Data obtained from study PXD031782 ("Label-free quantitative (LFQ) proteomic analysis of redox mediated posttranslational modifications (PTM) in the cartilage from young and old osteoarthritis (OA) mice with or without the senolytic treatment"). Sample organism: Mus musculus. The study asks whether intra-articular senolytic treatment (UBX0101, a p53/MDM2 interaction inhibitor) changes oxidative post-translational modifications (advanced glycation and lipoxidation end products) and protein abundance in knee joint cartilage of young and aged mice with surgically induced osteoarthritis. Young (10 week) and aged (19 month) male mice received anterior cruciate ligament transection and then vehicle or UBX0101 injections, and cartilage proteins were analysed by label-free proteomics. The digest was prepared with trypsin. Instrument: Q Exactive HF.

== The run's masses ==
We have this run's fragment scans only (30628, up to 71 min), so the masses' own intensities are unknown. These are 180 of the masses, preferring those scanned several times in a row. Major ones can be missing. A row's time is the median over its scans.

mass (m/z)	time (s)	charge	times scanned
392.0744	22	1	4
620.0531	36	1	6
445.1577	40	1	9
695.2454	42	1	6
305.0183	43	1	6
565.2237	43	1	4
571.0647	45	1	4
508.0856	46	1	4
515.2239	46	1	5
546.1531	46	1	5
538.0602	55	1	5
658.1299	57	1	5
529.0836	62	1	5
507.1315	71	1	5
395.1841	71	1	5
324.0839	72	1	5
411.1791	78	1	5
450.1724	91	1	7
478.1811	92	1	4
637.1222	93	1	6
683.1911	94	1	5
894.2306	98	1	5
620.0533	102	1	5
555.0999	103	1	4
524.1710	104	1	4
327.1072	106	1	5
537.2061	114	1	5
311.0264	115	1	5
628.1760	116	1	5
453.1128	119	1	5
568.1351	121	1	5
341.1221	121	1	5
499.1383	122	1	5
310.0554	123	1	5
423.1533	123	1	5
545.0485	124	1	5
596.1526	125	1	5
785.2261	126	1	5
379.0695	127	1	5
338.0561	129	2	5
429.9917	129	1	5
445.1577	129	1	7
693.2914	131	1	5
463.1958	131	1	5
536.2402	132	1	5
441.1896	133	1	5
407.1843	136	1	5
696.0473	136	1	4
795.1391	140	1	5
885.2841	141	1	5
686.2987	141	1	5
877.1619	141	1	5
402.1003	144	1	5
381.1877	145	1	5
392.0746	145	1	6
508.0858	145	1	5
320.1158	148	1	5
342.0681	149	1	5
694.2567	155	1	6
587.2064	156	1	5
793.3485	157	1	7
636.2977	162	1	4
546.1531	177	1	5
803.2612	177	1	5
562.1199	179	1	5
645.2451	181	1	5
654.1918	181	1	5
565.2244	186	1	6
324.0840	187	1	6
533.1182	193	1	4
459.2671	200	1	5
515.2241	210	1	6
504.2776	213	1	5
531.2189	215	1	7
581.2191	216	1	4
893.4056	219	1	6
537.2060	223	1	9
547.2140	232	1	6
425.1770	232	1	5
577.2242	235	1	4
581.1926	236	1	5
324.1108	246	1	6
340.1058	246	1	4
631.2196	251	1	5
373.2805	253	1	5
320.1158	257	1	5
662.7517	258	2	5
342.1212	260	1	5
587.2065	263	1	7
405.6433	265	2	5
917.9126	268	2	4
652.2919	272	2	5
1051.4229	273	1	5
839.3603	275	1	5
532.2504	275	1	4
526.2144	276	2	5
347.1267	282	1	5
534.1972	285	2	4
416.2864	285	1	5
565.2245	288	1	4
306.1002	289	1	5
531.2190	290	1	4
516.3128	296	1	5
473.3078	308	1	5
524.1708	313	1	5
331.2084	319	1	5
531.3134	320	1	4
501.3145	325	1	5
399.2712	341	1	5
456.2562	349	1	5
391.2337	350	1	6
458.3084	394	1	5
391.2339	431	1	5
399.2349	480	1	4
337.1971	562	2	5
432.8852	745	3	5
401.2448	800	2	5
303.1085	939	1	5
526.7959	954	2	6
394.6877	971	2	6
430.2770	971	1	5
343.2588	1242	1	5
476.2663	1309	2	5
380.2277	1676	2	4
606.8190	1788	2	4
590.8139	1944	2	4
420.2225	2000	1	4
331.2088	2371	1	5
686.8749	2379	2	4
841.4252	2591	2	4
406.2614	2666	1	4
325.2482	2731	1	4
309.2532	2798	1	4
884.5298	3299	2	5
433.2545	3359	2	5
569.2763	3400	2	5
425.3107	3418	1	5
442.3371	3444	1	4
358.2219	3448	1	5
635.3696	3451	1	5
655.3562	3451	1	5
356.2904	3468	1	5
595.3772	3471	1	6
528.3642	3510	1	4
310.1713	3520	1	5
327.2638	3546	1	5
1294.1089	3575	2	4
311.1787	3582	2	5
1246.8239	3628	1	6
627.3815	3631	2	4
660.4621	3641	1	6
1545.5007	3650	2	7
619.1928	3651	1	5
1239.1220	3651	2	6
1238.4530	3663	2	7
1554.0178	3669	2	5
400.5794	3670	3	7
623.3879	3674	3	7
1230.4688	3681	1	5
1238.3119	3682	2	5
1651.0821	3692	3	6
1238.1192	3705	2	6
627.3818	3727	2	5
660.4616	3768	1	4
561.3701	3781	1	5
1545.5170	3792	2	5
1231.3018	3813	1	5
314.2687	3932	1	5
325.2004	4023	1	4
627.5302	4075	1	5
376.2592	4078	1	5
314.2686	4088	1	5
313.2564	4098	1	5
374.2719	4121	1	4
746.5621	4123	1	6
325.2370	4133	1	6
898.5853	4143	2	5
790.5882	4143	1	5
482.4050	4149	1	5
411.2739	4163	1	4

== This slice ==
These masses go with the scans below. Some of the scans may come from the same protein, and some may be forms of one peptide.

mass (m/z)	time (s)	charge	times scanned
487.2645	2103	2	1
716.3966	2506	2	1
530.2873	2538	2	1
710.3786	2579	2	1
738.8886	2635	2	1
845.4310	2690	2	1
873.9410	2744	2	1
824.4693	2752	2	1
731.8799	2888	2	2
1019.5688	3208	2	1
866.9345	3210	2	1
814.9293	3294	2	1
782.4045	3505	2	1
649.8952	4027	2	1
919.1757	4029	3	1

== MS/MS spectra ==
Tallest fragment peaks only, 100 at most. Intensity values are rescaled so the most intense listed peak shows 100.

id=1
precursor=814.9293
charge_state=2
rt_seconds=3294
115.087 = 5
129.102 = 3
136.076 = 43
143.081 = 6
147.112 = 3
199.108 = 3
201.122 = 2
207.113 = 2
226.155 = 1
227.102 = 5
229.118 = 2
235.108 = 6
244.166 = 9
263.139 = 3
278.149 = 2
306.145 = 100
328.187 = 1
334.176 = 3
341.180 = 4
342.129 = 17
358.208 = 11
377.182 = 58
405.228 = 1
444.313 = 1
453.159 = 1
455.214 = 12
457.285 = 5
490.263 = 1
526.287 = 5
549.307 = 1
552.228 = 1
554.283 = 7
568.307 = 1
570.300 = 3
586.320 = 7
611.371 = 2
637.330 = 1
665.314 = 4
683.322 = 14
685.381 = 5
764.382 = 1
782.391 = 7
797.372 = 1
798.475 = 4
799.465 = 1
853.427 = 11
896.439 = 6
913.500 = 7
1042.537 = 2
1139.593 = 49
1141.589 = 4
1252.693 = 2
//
Likeliest peptide: (+43.01)-VYALPEDLVEVNPK
ID confidence: probable, 90%
Alternative assignments: none found
From: Plastin-2 (Lcp1, Q61233)
Ions assigned: a1+ = 115.087; y1-H2O+ = 129.102; imm(Y) = 136.076; b1+ = 143.081; y1+ = 147.112; int. PE-CO = 199.108; int. DL-CO = 201.122; int. YA-CO = 207.113; y2-H2O+ = 226.155; int. PE = 227.102; int. DL = 229.118; int. YA = 235.108; y2+ = 244.166; a2+ = 278.149; b2+ = 306.145; int. DLV = 328.187; y3-NH3+ = 341.180; int. PED = 342.129; y3+ = 358.208; b3+ = 377.182; int. LPED = 455.214; b4+ = 490.263; int. PEDLV = 554.283; y5-H2O+ = 568.307; y10++ = 570.300; y5+ = 586.320; int. PEDLVE = 683.322; y6+ = 685.381; y7+ = 798.475; y8+ = 913.500; y9+ = 1042.537; y10+ = 1139.593

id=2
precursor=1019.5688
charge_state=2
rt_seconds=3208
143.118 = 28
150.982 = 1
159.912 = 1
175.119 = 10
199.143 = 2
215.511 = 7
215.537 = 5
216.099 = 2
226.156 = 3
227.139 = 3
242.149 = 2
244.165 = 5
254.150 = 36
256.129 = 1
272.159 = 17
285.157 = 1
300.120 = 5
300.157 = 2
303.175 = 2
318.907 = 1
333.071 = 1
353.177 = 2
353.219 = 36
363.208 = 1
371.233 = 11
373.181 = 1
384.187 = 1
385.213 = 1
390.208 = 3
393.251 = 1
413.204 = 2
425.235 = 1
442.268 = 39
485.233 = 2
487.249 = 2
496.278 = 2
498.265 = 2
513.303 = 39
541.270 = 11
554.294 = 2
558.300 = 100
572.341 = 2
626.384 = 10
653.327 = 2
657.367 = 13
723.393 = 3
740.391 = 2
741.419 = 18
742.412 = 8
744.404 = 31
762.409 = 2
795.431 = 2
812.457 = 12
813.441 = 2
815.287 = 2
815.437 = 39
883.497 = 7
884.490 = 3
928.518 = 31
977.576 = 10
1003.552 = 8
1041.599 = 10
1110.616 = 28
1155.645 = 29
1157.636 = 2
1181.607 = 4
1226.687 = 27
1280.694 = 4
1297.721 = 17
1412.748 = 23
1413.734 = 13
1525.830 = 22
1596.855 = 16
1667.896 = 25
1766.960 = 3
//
Likeliest peptide: (+57.02)-ITVAALDAANLLASVPASQR
ID confidence: favoured, 75%
Alternative assignments: none found
From: Chondroitin sulfate proteoglycan 4 (Cspg4, Q8VHY0), if the peptide is right
Ions assigned: a1+ = 143.118; y1+ = 175.119; int. SQ = 216.099; int. VAA = 242.149; a2+ = 244.165; b2-H2O+ = 254.150; int. PAS = 256.129; b2+ = 272.159; int. ALD = 300.157; y2+ = 303.175; b3-H2O+ = 353.219; b3+ = 371.233; y3-NH3+ = 373.181; int. PASQ = 384.187; y3+ = 390.208; b4+ = 442.268; b5+ = 513.303; y5-NH3+ = 541.270; y5+ = 558.300; b6+ = 626.384; y6+ = 657.367; b7-H2O+ = 723.393; b7+ = 741.419; y7+ = 744.404; b8+ = 812.457; y8+ = 815.437; b9+ = 883.497; y9+ = 928.518; y10+ = 1041.599; b11+ = 1110.616; y11+ = 1155.645; y12+ = 1226.687; y13-NH3+ = 1280.694; y13+ = 1297.721; y14+ = 1412.748; y15+ = 1525.830; y16+ = 1596.855; y17+ = 1667.896; y18+ = 1766.960

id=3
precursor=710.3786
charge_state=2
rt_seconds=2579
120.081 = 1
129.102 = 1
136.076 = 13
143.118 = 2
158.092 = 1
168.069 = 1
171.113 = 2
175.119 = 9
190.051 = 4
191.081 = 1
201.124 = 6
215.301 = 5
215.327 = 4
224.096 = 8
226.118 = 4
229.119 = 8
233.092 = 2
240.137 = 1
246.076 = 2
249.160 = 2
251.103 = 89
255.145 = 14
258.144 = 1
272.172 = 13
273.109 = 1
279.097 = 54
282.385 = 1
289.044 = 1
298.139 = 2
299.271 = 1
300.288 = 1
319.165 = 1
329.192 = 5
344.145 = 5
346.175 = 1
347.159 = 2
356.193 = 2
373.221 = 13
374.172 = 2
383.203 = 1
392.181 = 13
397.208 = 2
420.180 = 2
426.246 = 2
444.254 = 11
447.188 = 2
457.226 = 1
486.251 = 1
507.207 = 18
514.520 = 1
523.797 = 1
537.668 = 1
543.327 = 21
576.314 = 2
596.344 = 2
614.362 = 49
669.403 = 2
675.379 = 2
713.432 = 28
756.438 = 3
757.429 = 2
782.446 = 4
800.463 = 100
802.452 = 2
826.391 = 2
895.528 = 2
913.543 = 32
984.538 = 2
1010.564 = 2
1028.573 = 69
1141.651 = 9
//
Likeliest peptide: DYIDISVAVATPR
ID confidence: secure, 99%
Alternative assignments: none found
From: Dihydrolipoyllysine-residue succinyltransferase component of 2-oxoglutarate dehydrogenase complex, mitochondrial (Dlst, Q9D2G2)
Ions assigned: imm(Y) = 136.076; int. VA-CO = 143.118; y1-NH3+ = 158.092; int. VA = 171.113; y1+ = 175.119; int. IS = 201.124; int. ID = 229.119; a2+ = 251.103; y2-NH3+ = 255.145; int. SVA = 258.144; y2+ = 272.172; b2+ = 279.097; y3-NH3+ = 356.193; y3+ = 373.221; b3-H2O+ = 374.172; b3+ = 392.181; y4-H2O+ = 426.246; y4+ = 444.254; b4+ = 507.207; y5+ = 543.327; y6-H2O+ = 596.344; y6+ = 614.362; y7+ = 713.432; y8-H2O+ = 782.446; y8+ = 800.463; y9-H2O+ = 895.528; y9+ = 913.543; y10-H2O+ = 1010.564; y10+ = 1028.573; y11+ = 1141.651

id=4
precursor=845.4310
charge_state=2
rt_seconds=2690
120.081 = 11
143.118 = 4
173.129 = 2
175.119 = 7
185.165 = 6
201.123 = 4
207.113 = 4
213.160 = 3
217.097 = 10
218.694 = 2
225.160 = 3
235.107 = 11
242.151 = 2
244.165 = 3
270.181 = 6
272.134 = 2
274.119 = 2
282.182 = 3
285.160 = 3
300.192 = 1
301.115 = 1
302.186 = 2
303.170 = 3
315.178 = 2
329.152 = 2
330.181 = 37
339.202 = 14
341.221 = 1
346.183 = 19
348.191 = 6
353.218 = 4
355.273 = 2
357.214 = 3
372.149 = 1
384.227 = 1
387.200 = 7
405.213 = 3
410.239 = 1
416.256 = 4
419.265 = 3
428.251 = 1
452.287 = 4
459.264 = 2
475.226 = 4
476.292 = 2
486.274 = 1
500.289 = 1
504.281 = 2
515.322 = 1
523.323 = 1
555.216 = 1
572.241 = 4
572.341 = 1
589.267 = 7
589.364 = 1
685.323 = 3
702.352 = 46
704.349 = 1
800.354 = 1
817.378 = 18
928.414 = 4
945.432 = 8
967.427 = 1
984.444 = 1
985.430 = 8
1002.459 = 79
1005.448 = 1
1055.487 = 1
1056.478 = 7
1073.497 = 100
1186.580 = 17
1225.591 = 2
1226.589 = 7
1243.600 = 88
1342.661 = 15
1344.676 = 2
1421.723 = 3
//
Likeliest peptide: FSLVGIAGQDLNEGNR
ID confidence: secure, 99%
Alternative assignments: none found
From: Plastin-2 (Lcp1, Q61233)
Ions assigned: imm(F) = 120.081; int. SL-CO = 173.129; y1+ = 175.119; int. LV-CO = 185.165; int. SL = 201.123; a2+ = 207.113; int. LV = 213.160; b2-H2O+ = 217.097; b2+ = 235.107; int. GIA = 242.151; int. LVG = 270.181; y2-NH3+ = 272.134; int. SLV-H2O = 282.182; int. SLV = 300.192; int. GQD = 301.115; y3-NH3+ = 329.152; b3-H2O+ = 330.181; y3+ = 346.183; b3+ = 348.191; int. SLVG = 357.214; int. AGQD = 372.149; y4+ = 475.226; b5-H2O+ = 486.274; b5+ = 504.281; y5-NH3+ = 572.241; y5+ = 589.267; y6-NH3+ = 685.323; y6+ = 702.352; y7-NH3+ = 800.354; y7+ = 817.378; y8-NH3+ = 928.414; y8+ = 945.432; y9-H2O+ = 984.444; y9-NH3+ = 985.430; y9+ = 1002.459; y10-H2O+ = 1055.487; y10-NH3+ = 1056.478; y10+ = 1073.497; y11+ = 1186.580; y12-H2O+ = 1225.591; y12+ = 1243.600; y13+ = 1342.661; b13+ = 1344.676

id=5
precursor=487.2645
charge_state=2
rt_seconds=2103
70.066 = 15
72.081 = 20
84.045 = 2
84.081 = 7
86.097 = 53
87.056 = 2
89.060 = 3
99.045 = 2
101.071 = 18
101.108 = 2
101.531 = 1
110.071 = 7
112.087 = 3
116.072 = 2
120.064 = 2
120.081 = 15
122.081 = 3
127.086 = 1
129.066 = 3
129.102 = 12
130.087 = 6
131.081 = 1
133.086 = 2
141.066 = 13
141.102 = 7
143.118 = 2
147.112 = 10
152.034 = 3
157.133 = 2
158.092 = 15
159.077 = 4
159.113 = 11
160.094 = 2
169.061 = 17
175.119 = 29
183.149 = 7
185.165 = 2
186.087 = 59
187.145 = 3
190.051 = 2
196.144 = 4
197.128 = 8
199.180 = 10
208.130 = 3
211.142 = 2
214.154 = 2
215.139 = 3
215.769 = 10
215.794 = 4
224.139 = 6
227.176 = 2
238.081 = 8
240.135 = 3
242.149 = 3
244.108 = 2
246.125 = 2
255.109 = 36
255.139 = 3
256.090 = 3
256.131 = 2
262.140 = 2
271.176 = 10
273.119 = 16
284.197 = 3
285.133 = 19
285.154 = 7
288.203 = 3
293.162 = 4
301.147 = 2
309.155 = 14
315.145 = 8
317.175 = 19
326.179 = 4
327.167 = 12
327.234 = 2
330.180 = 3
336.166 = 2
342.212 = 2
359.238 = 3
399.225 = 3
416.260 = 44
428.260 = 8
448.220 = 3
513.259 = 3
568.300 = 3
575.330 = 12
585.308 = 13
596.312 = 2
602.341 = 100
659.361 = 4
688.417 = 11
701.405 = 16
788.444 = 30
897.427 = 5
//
Likeliest peptide: ANSVWGALR
ID confidence: secure, 99%
Alternative assignments: none found
From: Beta-hexosaminidase subunit beta (Hexb, P20060)
Ions assigned: imm(V) = 72.081; imm(L/I) = 86.097; imm(N) = 87.056; int. GA-CO = 101.071; imm(R-NH3) = 112.087; int. GA = 129.066; a2+ = 158.092; b2-NH3+ = 169.061; y1+ = 175.119; b2+ = 186.087; int. GAL = 242.149; int. WG = 244.108; b3-H2O+ = 255.109; b3-NH3+ = 256.090; y2-NH3+ = 271.176; b3+ = 273.119; y2+ = 288.203; y5-NH3++ = 293.162; int. WGA = 315.145; y3-NH3+ = 342.212; y3+ = 359.238; y4+ = 416.260; y5-NH3+ = 585.308; y5+ = 602.341; y6+ = 701.405; y7+ = 788.444

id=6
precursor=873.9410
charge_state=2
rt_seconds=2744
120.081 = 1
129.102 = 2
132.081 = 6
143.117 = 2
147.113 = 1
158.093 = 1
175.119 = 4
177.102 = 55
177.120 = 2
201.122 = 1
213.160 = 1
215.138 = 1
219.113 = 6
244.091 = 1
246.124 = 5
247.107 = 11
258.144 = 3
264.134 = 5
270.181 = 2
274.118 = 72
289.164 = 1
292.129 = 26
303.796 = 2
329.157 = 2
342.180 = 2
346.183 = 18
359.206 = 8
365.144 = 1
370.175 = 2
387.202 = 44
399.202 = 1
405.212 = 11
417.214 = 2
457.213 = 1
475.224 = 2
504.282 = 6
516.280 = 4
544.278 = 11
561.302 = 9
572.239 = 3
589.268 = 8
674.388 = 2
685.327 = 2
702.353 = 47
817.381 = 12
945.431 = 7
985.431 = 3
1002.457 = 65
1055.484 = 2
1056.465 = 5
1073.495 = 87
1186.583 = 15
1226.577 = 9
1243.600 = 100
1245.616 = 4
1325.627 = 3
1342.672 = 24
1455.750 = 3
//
Against scan 4, the neutral mass is about 57.02 Da heavier. Shared peaks include that scan's y6+, y7+, y8+, y9+, y10+, y11+, y12+ and y13+. Shifted by that mass: that scan's b2+ to 292.129, b3+ to 405.212, b5+ to 561.302.
Likeliest peptide: (+57.02)-FSLVGIAGQDLNEGNR
ID confidence: favoured, 70%
Alternative assignments: none found
From: Plastin-2 (Lcp1, Q61233), if the peptide is right
Ions assigned: imm(F) = 120.081; y1-NH3+ = 158.093; y1+ = 175.119; a1+ = 177.102; int. SL = 201.122; int. LV = 213.160; int. QD = 244.091; a2+ = 264.134; int. LVG = 270.181; b2-H2O+ = 274.118; y2+ = 289.164; b2+ = 292.129; y3-NH3+ = 329.157; y3+ = 346.183; b3-H2O+ = 387.202; b3+ = 405.212; y4-H2O+ = 457.213; y4+ = 475.224; b4+ = 504.282; b5+ = 561.302; y5-NH3+ = 572.239; y5+ = 589.268; b6+ = 674.388; y6-NH3+ = 685.327; y6+ = 702.353; y7+ = 817.381; y8+ = 945.431; y9-NH3+ = 985.431; y9+ = 1002.457; y10-H2O+ = 1055.484; y10-NH3+ = 1056.465; y10+ = 1073.495; y11+ = 1186.583; y12-NH3+ = 1226.577; y12+ = 1243.600; y13+ = 1342.672; y14+ = 1455.750

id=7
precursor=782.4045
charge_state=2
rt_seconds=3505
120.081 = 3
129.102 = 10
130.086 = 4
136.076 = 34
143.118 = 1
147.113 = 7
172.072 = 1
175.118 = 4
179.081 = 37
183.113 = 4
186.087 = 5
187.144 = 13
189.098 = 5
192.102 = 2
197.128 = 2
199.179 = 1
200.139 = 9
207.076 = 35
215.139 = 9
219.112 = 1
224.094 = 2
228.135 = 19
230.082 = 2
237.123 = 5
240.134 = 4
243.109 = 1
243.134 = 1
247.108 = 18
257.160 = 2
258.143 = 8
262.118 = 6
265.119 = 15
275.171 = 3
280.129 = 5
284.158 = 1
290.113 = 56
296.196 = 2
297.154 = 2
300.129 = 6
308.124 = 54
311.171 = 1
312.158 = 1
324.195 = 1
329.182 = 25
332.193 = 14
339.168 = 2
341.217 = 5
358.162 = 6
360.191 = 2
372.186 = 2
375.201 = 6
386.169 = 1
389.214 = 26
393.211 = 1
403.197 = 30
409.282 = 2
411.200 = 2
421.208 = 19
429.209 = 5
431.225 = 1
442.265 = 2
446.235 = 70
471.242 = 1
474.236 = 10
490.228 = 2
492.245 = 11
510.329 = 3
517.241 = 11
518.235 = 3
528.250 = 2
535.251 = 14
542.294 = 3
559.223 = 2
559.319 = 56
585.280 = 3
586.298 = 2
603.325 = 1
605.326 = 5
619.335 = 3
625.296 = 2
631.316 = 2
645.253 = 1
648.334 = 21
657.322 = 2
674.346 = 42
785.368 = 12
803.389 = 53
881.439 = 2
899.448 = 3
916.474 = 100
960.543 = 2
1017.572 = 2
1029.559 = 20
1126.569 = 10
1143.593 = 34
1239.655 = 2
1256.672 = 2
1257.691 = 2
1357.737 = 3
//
Likeliest peptide: (+43.01)-YTLNILEDIGGGQK
ID confidence: probable, 90%
Alternative assignments: none found
From: Plastin-2 (Lcp1, Q61233)
Ions assigned: y1-H2O+ = 129.102; y1-NH3+ = 130.086; imm(Y) = 136.076; y1+ = 147.113; int. GGG = 172.072; a1+ = 179.081; int. GQ = 186.087; int. TL-CO = 187.144; int. TL-H2O = 197.128; int. LN-CO = 200.139; b1+ = 207.076; int. TL = 215.139; int. LN = 228.135; int. GGQ = 243.109; int. LE = 243.134; y2-H2O+ = 257.160; y2-NH3+ = 258.143; y2+ = 275.171; a2+ = 280.129; b2-H2O+ = 290.113; int. GGGQ = 300.129; b2+ = 308.124; int. TLN-H2O = 311.171; int. TLN = 329.182; y3+ = 332.193; int. LNI = 341.217; int. LED = 358.162; y4-NH3+ = 372.186; y4+ = 389.214; a3+ = 393.211; b3-H2O+ = 403.197; b3+ = 421.208; y5-NH3+ = 429.209; int. TLNI = 442.265; y5+ = 446.235; int. ILED = 471.242; b4-H2O+ = 517.241; b4+ = 535.251; y6-NH3+ = 542.294; y6+ = 559.319; b5+ = 648.334; y7-NH3+ = 657.322; y7+ = 674.346; y8+ = 803.389; y9-NH3+ = 899.448; y9+ = 916.474; y10+ = 1029.559; y11-NH3+ = 1126.569; y11+ = 1143.593; y12-NH3+ = 1239.655; y13+ = 1357.737

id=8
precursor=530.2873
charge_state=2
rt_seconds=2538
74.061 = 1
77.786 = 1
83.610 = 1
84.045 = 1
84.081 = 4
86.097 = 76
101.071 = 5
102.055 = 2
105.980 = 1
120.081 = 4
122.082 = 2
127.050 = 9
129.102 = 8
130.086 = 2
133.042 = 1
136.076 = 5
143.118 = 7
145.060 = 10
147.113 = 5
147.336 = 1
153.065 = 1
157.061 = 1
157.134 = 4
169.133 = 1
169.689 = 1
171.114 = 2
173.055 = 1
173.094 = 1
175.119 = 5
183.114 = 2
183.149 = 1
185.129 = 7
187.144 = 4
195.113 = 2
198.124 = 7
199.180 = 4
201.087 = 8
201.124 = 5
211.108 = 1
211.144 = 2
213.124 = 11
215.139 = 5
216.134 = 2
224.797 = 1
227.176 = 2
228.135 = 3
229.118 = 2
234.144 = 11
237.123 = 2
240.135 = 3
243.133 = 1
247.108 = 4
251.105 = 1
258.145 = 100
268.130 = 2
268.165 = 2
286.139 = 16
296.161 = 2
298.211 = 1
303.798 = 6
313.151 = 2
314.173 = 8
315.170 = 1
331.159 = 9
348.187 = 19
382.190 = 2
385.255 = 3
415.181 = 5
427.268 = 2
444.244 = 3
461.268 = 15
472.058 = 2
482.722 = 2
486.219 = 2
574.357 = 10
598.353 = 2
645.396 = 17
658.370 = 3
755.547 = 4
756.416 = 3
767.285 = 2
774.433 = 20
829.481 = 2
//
Likeliest peptide: (+57.02)-DLEALLNSK
ID confidence: probable, 85%
Alternative assignments: none found
From: Prelamin-A/C (Lmna, P48678)
Ions assigned: imm(E-H2O) = 84.045; imm(K-NH3) = 84.081; imm(L/I) = 86.097; imm(E) = 102.055; y1-H2O+ = 129.102; y1-NH3+ = 130.086; a1+ = 145.060; y1+ = 147.113; int. AL-CO = 157.134; b1+ = 173.055; int. AL = 185.129; int. LL-CO = 199.180; int. EA = 201.087; int. LE-CO = 215.139; y2-H2O+ = 216.134; int. LL = 227.176; int. LN = 228.135; y2+ = 234.144; int. LE = 243.133; a2+ = 258.145; b2-H2O+ = 268.130; b2+ = 286.139; int. LEA-H2O = 296.161; int. ALL = 298.211; int. LEA = 314.173; y3-NH3+ = 331.159; y3+ = 348.187; b3+ = 415.181; y4-NH3+ = 444.244; y4+ = 461.268; b4+ = 486.219; y5+ = 574.357; y6+ = 645.396; y7-H2O+ = 756.416; y7+ = 774.433

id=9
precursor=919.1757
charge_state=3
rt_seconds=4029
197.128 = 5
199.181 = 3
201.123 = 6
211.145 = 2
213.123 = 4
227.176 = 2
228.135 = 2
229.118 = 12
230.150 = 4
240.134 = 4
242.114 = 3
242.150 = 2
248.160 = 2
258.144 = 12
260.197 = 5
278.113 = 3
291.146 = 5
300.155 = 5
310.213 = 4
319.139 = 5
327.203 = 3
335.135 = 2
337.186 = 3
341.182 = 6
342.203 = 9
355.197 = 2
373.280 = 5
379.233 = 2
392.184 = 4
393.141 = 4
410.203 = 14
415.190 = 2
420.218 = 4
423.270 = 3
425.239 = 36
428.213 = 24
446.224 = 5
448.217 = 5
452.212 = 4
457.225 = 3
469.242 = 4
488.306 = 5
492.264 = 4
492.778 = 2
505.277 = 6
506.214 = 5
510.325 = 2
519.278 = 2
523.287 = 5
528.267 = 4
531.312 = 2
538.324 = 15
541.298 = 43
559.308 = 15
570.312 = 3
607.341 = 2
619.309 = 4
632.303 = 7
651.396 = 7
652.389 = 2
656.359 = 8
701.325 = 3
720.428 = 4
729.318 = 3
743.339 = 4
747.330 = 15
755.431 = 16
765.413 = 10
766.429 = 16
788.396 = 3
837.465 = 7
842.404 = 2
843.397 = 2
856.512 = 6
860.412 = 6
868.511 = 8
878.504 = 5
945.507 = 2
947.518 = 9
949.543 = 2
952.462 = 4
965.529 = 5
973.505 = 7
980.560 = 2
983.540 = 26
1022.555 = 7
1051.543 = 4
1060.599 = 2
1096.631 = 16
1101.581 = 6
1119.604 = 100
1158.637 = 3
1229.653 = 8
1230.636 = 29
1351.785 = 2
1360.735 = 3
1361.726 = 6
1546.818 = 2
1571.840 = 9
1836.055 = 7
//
Likeliest peptide: (+57.02)-ISTSLPVLDLIDAIQPGSINYDLLK
ID confidence: favoured, 75%
Alternative assignments: none found
From: Plastin-2 (Lcp1, Q61233), if the peptide is right
Ions assigned: int. PV = 197.128; int. LI-CO = 199.181; int. SL = 201.123; int. LP = 211.145; int. LI = 227.176; int. IN = 228.135; int. LD = 229.118; a2+ = 230.150; b2-H2O+ = 240.134; int. PGS = 242.114; int. IQ = 242.150; b2+ = 258.144; y2+ = 260.197; int. NY = 278.113; int. IDA = 300.155; int. LPV = 310.213; b3-H2O+ = 341.182; int. LDL = 342.203; int. PGSI = 355.197; y3+ = 373.280; int. YDL = 392.184; int. NYD = 393.141; int. PVLD = 425.239; b4-H2O+ = 428.213; b4+ = 446.224; int. PGSIN = 469.242; y4+ = 488.306; a5+ = 531.312; int. PVLDL = 538.324; b5-H2O+ = 541.298; b5+ = 559.308; int. PGSINY = 632.303; b6+ = 656.359; b7+ = 755.431; y6+ = 765.413; b8+ = 868.511; y7+ = 878.504; y8-H2O+ = 947.518; y8+ = 965.529; b9+ = 983.540; y9+ = 1022.555; b10+ = 1096.631; y10+ = 1119.604; y11-H2O+ = 1229.653; y11-NH3+ = 1230.636; y12+ = 1360.735; y14+ = 1546.818

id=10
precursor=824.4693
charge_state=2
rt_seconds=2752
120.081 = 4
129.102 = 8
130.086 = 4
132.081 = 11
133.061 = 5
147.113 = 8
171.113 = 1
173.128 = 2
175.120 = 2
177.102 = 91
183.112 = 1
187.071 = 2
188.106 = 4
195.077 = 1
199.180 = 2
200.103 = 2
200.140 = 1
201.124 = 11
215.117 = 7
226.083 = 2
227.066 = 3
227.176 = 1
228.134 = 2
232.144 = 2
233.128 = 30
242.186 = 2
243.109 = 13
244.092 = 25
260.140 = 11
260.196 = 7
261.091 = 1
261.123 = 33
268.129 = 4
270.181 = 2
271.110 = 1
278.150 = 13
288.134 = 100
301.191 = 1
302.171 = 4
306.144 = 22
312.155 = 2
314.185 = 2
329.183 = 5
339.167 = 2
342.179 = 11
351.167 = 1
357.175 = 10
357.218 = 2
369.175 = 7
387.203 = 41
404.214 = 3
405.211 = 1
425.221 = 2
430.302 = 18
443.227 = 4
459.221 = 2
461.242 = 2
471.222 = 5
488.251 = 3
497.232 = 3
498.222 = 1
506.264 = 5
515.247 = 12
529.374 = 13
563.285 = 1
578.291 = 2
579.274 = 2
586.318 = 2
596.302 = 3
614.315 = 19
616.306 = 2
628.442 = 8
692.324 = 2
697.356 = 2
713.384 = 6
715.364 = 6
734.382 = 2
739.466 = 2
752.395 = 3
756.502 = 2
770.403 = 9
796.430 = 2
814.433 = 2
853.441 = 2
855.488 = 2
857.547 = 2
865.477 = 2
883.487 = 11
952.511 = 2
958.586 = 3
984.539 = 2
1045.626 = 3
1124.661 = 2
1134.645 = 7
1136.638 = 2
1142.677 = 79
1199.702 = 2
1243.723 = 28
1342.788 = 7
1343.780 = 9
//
Likeliest peptide: (+57.02)-FTVTPSTTQVVGILK
ID confidence: favoured, 70%
Alternative assignments: none found
From: F-actin-capping protein subunit alpha-2 (Capza2, P47754), if the peptide is right
Ions assigned: imm(F) = 120.081; y1-H2O+ = 129.102; y1-NH3+ = 130.086; y1+ = 147.113; int. GI = 171.113; int. TV-CO = 173.128; a1+ = 177.102; int. TV-H2O = 183.112; int. IL-CO = 199.180; int. QV-CO = 200.140; int. TV = 201.124; int. IL = 227.176; int. QV = 228.134; y2-H2O+ = 242.186; y2+ = 260.196; int. VGI = 270.181; a2+ = 278.150; b2-H2O+ = 288.134; int. TVT = 302.171; b2+ = 306.144; int. TQV = 329.183; b3-H2O+ = 387.203; b3+ = 405.211; y4+ = 430.302; b4-H2O+ = 488.251; b4+ = 506.264; int. PSTTQ = 515.247; y5+ = 529.374; int. PSTTQV = 614.315; y6+ = 628.442; y7-NH3+ = 739.466; y7+ = 756.502; y8+ = 857.547; y9+ = 958.586; y10+ = 1045.626; y11-H2O+ = 1124.661; y11+ = 1142.677; y12+ = 1243.723; y13+ = 1342.788; y13+ isotope = 1343.780

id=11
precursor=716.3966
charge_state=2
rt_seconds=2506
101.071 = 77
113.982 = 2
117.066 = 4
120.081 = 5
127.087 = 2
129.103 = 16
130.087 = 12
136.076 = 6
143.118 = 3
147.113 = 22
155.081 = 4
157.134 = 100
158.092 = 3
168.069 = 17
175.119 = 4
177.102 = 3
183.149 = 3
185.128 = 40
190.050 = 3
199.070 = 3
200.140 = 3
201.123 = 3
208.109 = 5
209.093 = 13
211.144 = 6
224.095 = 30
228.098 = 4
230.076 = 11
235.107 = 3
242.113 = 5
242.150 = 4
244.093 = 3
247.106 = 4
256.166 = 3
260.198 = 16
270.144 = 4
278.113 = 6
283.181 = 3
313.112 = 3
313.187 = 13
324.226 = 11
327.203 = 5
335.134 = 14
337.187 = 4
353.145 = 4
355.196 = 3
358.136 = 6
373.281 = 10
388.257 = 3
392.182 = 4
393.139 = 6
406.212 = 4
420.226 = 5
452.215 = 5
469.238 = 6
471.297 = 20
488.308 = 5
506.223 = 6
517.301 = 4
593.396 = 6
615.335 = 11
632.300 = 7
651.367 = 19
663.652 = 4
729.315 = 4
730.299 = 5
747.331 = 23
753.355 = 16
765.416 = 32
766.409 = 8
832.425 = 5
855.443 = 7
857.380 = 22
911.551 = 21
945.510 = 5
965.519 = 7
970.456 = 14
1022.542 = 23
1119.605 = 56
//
Likeliest peptide: AIQPGSINYDLLK
ID confidence: secure, 99%
Alternative assignments: none found
From: Plastin-2 (Lcp1, Q61233)
Ions assigned: imm(Q) = 101.071; int. PG-CO = 127.087; y1-H2O+ = 129.103; y1-NH3+ = 130.087; imm(Y) = 136.076; y1+ = 147.113; int. PG = 155.081; a2+ = 157.134; b2+ = 185.128; int. SI = 201.123; int. PGS = 242.113; int. IQ = 242.150; y2+ = 260.198; int. NY = 278.113; b3+ = 313.187; int. PGSI = 355.196; y3+ = 373.281; int. YDL = 392.182; int. NYD = 393.139; int. PGSIN = 469.238; y4+ = 488.308; int. INYD = 506.223; y11-H2O++ = 615.335; int. PGSINY = 632.300; y5+ = 651.367; y6+ = 765.416; y9+ = 1022.542; y10+ = 1119.605

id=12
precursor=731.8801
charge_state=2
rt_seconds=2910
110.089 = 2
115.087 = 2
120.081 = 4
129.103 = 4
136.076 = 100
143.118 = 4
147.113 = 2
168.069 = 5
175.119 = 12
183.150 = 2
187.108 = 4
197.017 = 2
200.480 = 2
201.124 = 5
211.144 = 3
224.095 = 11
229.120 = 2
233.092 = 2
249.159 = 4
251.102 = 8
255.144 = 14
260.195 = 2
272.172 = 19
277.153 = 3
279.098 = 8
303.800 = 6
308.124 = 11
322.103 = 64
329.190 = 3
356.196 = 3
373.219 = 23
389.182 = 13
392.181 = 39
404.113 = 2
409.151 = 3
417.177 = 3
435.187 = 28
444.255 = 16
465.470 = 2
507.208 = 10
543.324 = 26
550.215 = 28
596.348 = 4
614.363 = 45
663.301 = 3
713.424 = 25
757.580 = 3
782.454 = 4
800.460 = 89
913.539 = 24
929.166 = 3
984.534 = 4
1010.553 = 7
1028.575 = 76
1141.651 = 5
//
Relative to scan 3, this peptide measures about 43.00 Da heavier. Shared peaks include scan 3's y4+, y5+, y6+, y7+, y8+, y9+, y10+ and y11+. Moved by the same mass: scan 3's b2+ to 322.103, b3+ to 435.187, b4+ to 550.215.
Likeliest peptide: (+43.01)-DYIDISVAVATPR
ID confidence: probable, 85%
Alternative assignments: none found
From: Dihydrolipoyllysine-residue succinyltransferase component of 2-oxoglutarate dehydrogenase complex, mitochondrial (Dlst, Q9D2G2)
Ions assigned: imm(Y) = 136.076; y1+ = 175.119; int. SV = 187.108; int. IS = 201.124; int. ID = 229.120; int. YI-CO = 249.159; y2-NH3+ = 255.144; y2+ = 272.172; int. YI = 277.153; b2+ = 322.103; y3-NH3+ = 356.196; y3+ = 373.219; int. YID = 392.181; b3-H2O+ = 417.177; b3+ = 435.187; y4+ = 444.255; y5+ = 543.324; b4+ = 550.215; y6-H2O+ = 596.348; y6+ = 614.363; b5+ = 663.301; y7+ = 713.424; y8-H2O+ = 782.454; y8+ = 800.460; y9+ = 913.539; y10-H2O+ = 1010.553; y10+ = 1028.575; y11+ = 1141.651

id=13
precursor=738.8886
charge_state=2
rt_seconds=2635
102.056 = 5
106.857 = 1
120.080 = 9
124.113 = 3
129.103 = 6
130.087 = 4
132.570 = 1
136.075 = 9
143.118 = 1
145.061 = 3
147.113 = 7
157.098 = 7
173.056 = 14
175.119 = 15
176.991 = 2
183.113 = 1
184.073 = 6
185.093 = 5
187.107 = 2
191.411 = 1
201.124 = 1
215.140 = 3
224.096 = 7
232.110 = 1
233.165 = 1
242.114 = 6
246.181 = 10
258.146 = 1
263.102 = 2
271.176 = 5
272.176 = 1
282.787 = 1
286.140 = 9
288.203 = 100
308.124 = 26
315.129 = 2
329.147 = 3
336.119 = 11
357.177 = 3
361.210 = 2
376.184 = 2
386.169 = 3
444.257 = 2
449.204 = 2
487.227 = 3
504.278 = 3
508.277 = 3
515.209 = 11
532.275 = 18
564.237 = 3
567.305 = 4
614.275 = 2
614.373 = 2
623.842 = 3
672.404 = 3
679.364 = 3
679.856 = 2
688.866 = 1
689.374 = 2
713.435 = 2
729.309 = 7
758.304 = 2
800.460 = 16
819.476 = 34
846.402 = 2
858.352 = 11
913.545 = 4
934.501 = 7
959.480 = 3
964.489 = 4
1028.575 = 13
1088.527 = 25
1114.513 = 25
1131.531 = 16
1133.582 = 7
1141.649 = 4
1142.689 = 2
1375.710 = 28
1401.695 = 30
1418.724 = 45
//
Compared with scan 3, this peptide measures about 57.02 Da heavier. Recurring here: that scan's y2+, y4+, y6+, y7+, y8+, y9+, y10+ and y11+. Shifted by that mass: that scan's b2+ to 336.119, b3+ to 449.204, b4+ to 564.237.
Likeliest peptide: (+57.02)-DYIDISVAVATPR
ID confidence: probable, 85%
Alternative assignments: none found
From: Dihydrolipoyllysine-residue succinyltransferase component of 2-oxoglutarate dehydrogenase complex, mitochondrial (Dlst, Q9D2G2)
Ions assigned: imm(Y) = 136.075; a1+ = 145.061; b1+ = 173.056; y1+ = 175.119; y2+ = 272.176; a2+ = 308.124; b2+ = 336.119; y4+ = 444.257; b3+ = 449.204; b4+ = 564.237; y6+ = 614.373; y7+ = 713.435; y8+ = 800.460; y9+ = 913.545; y10+ = 1028.575; y11+ = 1141.649

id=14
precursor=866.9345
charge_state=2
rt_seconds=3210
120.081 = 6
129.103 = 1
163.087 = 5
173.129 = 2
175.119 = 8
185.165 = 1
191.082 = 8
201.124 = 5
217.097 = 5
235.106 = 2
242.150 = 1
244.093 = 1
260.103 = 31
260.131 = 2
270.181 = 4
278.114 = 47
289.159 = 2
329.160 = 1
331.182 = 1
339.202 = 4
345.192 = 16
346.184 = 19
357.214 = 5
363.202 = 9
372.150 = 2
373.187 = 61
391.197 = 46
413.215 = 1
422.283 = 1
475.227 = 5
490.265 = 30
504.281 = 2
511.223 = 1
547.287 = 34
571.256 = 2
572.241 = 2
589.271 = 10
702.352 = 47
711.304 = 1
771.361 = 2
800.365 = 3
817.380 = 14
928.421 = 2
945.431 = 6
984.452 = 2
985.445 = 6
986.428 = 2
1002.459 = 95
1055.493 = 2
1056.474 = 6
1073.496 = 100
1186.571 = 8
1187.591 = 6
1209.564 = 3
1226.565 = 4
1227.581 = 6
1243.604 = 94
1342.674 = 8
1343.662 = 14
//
Compared with scan 4, the neutral mass is about 43.01 Da heavier. Shared peaks include scan 4's y6+, y7+, y8+, y9+, y10+, y11+, y12+ and y13+. Moved by the same mass: that scan's b2+ to 278.114, b3+ to 391.197, b5+ to 547.287.
Likeliest peptide: (+43.01)-FSLVGIAGQDLNEGNR
ID confidence: probable, 90%
Alternative assignments: none found
From: Plastin-2 (Lcp1, Q61233)
Ions assigned: imm(F) = 120.081; a1+ = 163.087; int. SL-CO = 173.129; y1+ = 175.119; b1+ = 191.082; int. SL = 201.124; int. GIA = 242.150; int. QD = 244.093; b2-H2O+ = 260.103; int. LVG = 270.181; b2+ = 278.114; y2+ = 289.159; y3-NH3+ = 329.160; y3+ = 346.184; int. SLVG = 357.214; a3+ = 363.202; int. AGQD = 372.150; b3-H2O+ = 373.187; b3+ = 391.197; y4+ = 475.227; b4+ = 490.265; b5+ = 547.287; y5-H2O+ = 571.256; y5-NH3+ = 572.241; y5+ = 589.271; y6+ = 702.352; y7+ = 817.380; y8-NH3+ = 928.421; y8+ = 945.431; y9-H2O+ = 984.452; y9+ = 1002.459; y10-H2O+ = 1055.493; y10-NH3+ = 1056.474; y10+ = 1073.496; y11+ = 1186.571; y12-NH3+ = 1226.565; y12+ = 1243.604; y13+ = 1342.674

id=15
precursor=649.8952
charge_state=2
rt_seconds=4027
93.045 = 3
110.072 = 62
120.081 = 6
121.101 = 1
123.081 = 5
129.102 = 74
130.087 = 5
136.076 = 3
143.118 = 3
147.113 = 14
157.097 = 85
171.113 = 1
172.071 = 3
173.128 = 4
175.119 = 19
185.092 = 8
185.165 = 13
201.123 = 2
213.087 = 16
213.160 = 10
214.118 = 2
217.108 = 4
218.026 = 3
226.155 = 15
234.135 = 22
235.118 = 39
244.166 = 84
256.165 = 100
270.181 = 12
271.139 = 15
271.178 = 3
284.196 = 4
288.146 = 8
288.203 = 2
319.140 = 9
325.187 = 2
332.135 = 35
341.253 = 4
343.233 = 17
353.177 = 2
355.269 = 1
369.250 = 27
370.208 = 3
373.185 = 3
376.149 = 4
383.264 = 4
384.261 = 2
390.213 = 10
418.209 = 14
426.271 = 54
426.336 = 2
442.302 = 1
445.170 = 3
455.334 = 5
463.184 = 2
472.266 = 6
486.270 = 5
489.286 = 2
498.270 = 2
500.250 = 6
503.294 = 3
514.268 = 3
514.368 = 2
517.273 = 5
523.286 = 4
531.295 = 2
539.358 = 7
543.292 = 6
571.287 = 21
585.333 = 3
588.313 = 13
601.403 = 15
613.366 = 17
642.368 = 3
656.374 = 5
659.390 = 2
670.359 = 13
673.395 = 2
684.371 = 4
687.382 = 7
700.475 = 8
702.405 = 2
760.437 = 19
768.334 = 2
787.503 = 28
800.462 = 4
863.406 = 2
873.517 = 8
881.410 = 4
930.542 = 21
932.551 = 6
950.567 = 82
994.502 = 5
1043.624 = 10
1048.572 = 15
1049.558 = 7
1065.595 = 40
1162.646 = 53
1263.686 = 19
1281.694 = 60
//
Likeliest peptide: (+43.01)-IVIGLFGNVVPK
ID confidence: probable, 90%
Alternative assignments: none found
From: Peptidyl-prolyl cis-trans isomerase C (Ppic, P30412)
Ions assigned: imm(F) = 120.081; a1+ = 129.102; y1-NH3+ = 130.087; y1+ = 147.113; b1+ = 157.097; y2-H2O+ = 226.155; y2+ = 244.166; b2+ = 256.165; int. VIG = 270.181; int. GNV = 271.139; int. IGL = 284.196; int. FGN = 319.140; a3+ = 341.253; y3+ = 343.233; b3+ = 369.250; int. GNVV = 370.208; int. VIGL = 383.264; int. FGNV = 418.209; b4+ = 426.271; y4+ = 442.302; b5+ = 539.358; y6+ = 613.366; y7+ = 760.437; y8+ = 873.517; y9+ = 930.542; y10+ = 1043.624

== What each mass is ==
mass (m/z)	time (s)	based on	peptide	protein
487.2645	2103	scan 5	ANSVWGALR	Hexb
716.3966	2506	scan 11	AIQPGSINYDLLK	Lcp1
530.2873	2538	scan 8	(+57.02)-DLEALLNSK	Lmna
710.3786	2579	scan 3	DYIDISVAVATPR	Dlst
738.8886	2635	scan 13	(+57.02)-DYIDISVAVATPR	Dlst
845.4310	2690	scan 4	FSLVGIAGQDLNEGNR	Lcp1
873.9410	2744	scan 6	(+57.02)-FSLVGIAGQDLNEGNR (uncertain)	Lcp1, if the peptide is right
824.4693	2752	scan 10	(+57.02)-FTVTPSTTQVVGILK (uncertain)	Capza2, if the peptide is right
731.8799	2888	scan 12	(+43.01)-DYIDISVAVATPR	Dlst
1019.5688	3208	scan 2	(+57.02)-ITVAALDAANLLASVPASQR (uncertain)	Cspg4, if the peptide is right
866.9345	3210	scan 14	(+43.01)-FSLVGIAGQDLNEGNR	Lcp1
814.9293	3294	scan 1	(+43.01)-VYALPEDLVEVNPK	Lcp1
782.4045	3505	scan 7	(+43.01)-YTLNILEDIGGGQK	Lcp1
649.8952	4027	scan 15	(+43.01)-IVIGLFGNVVPK	Ppic
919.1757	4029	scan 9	(+57.02)-ISTSLPVLDLIDAIQPGSINYDLLK (uncertain)	Lcp1, if the peptide is right

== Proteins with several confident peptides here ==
- Scans 1, 4, 7, 11 and 14: 4 peptides of Plastin-2 (Lcp1, Q61233). These scans cover residues 473-488, 502-515, 558-570 and 597-610 of its 627 residues. Scans 6 and 9 may belong here too.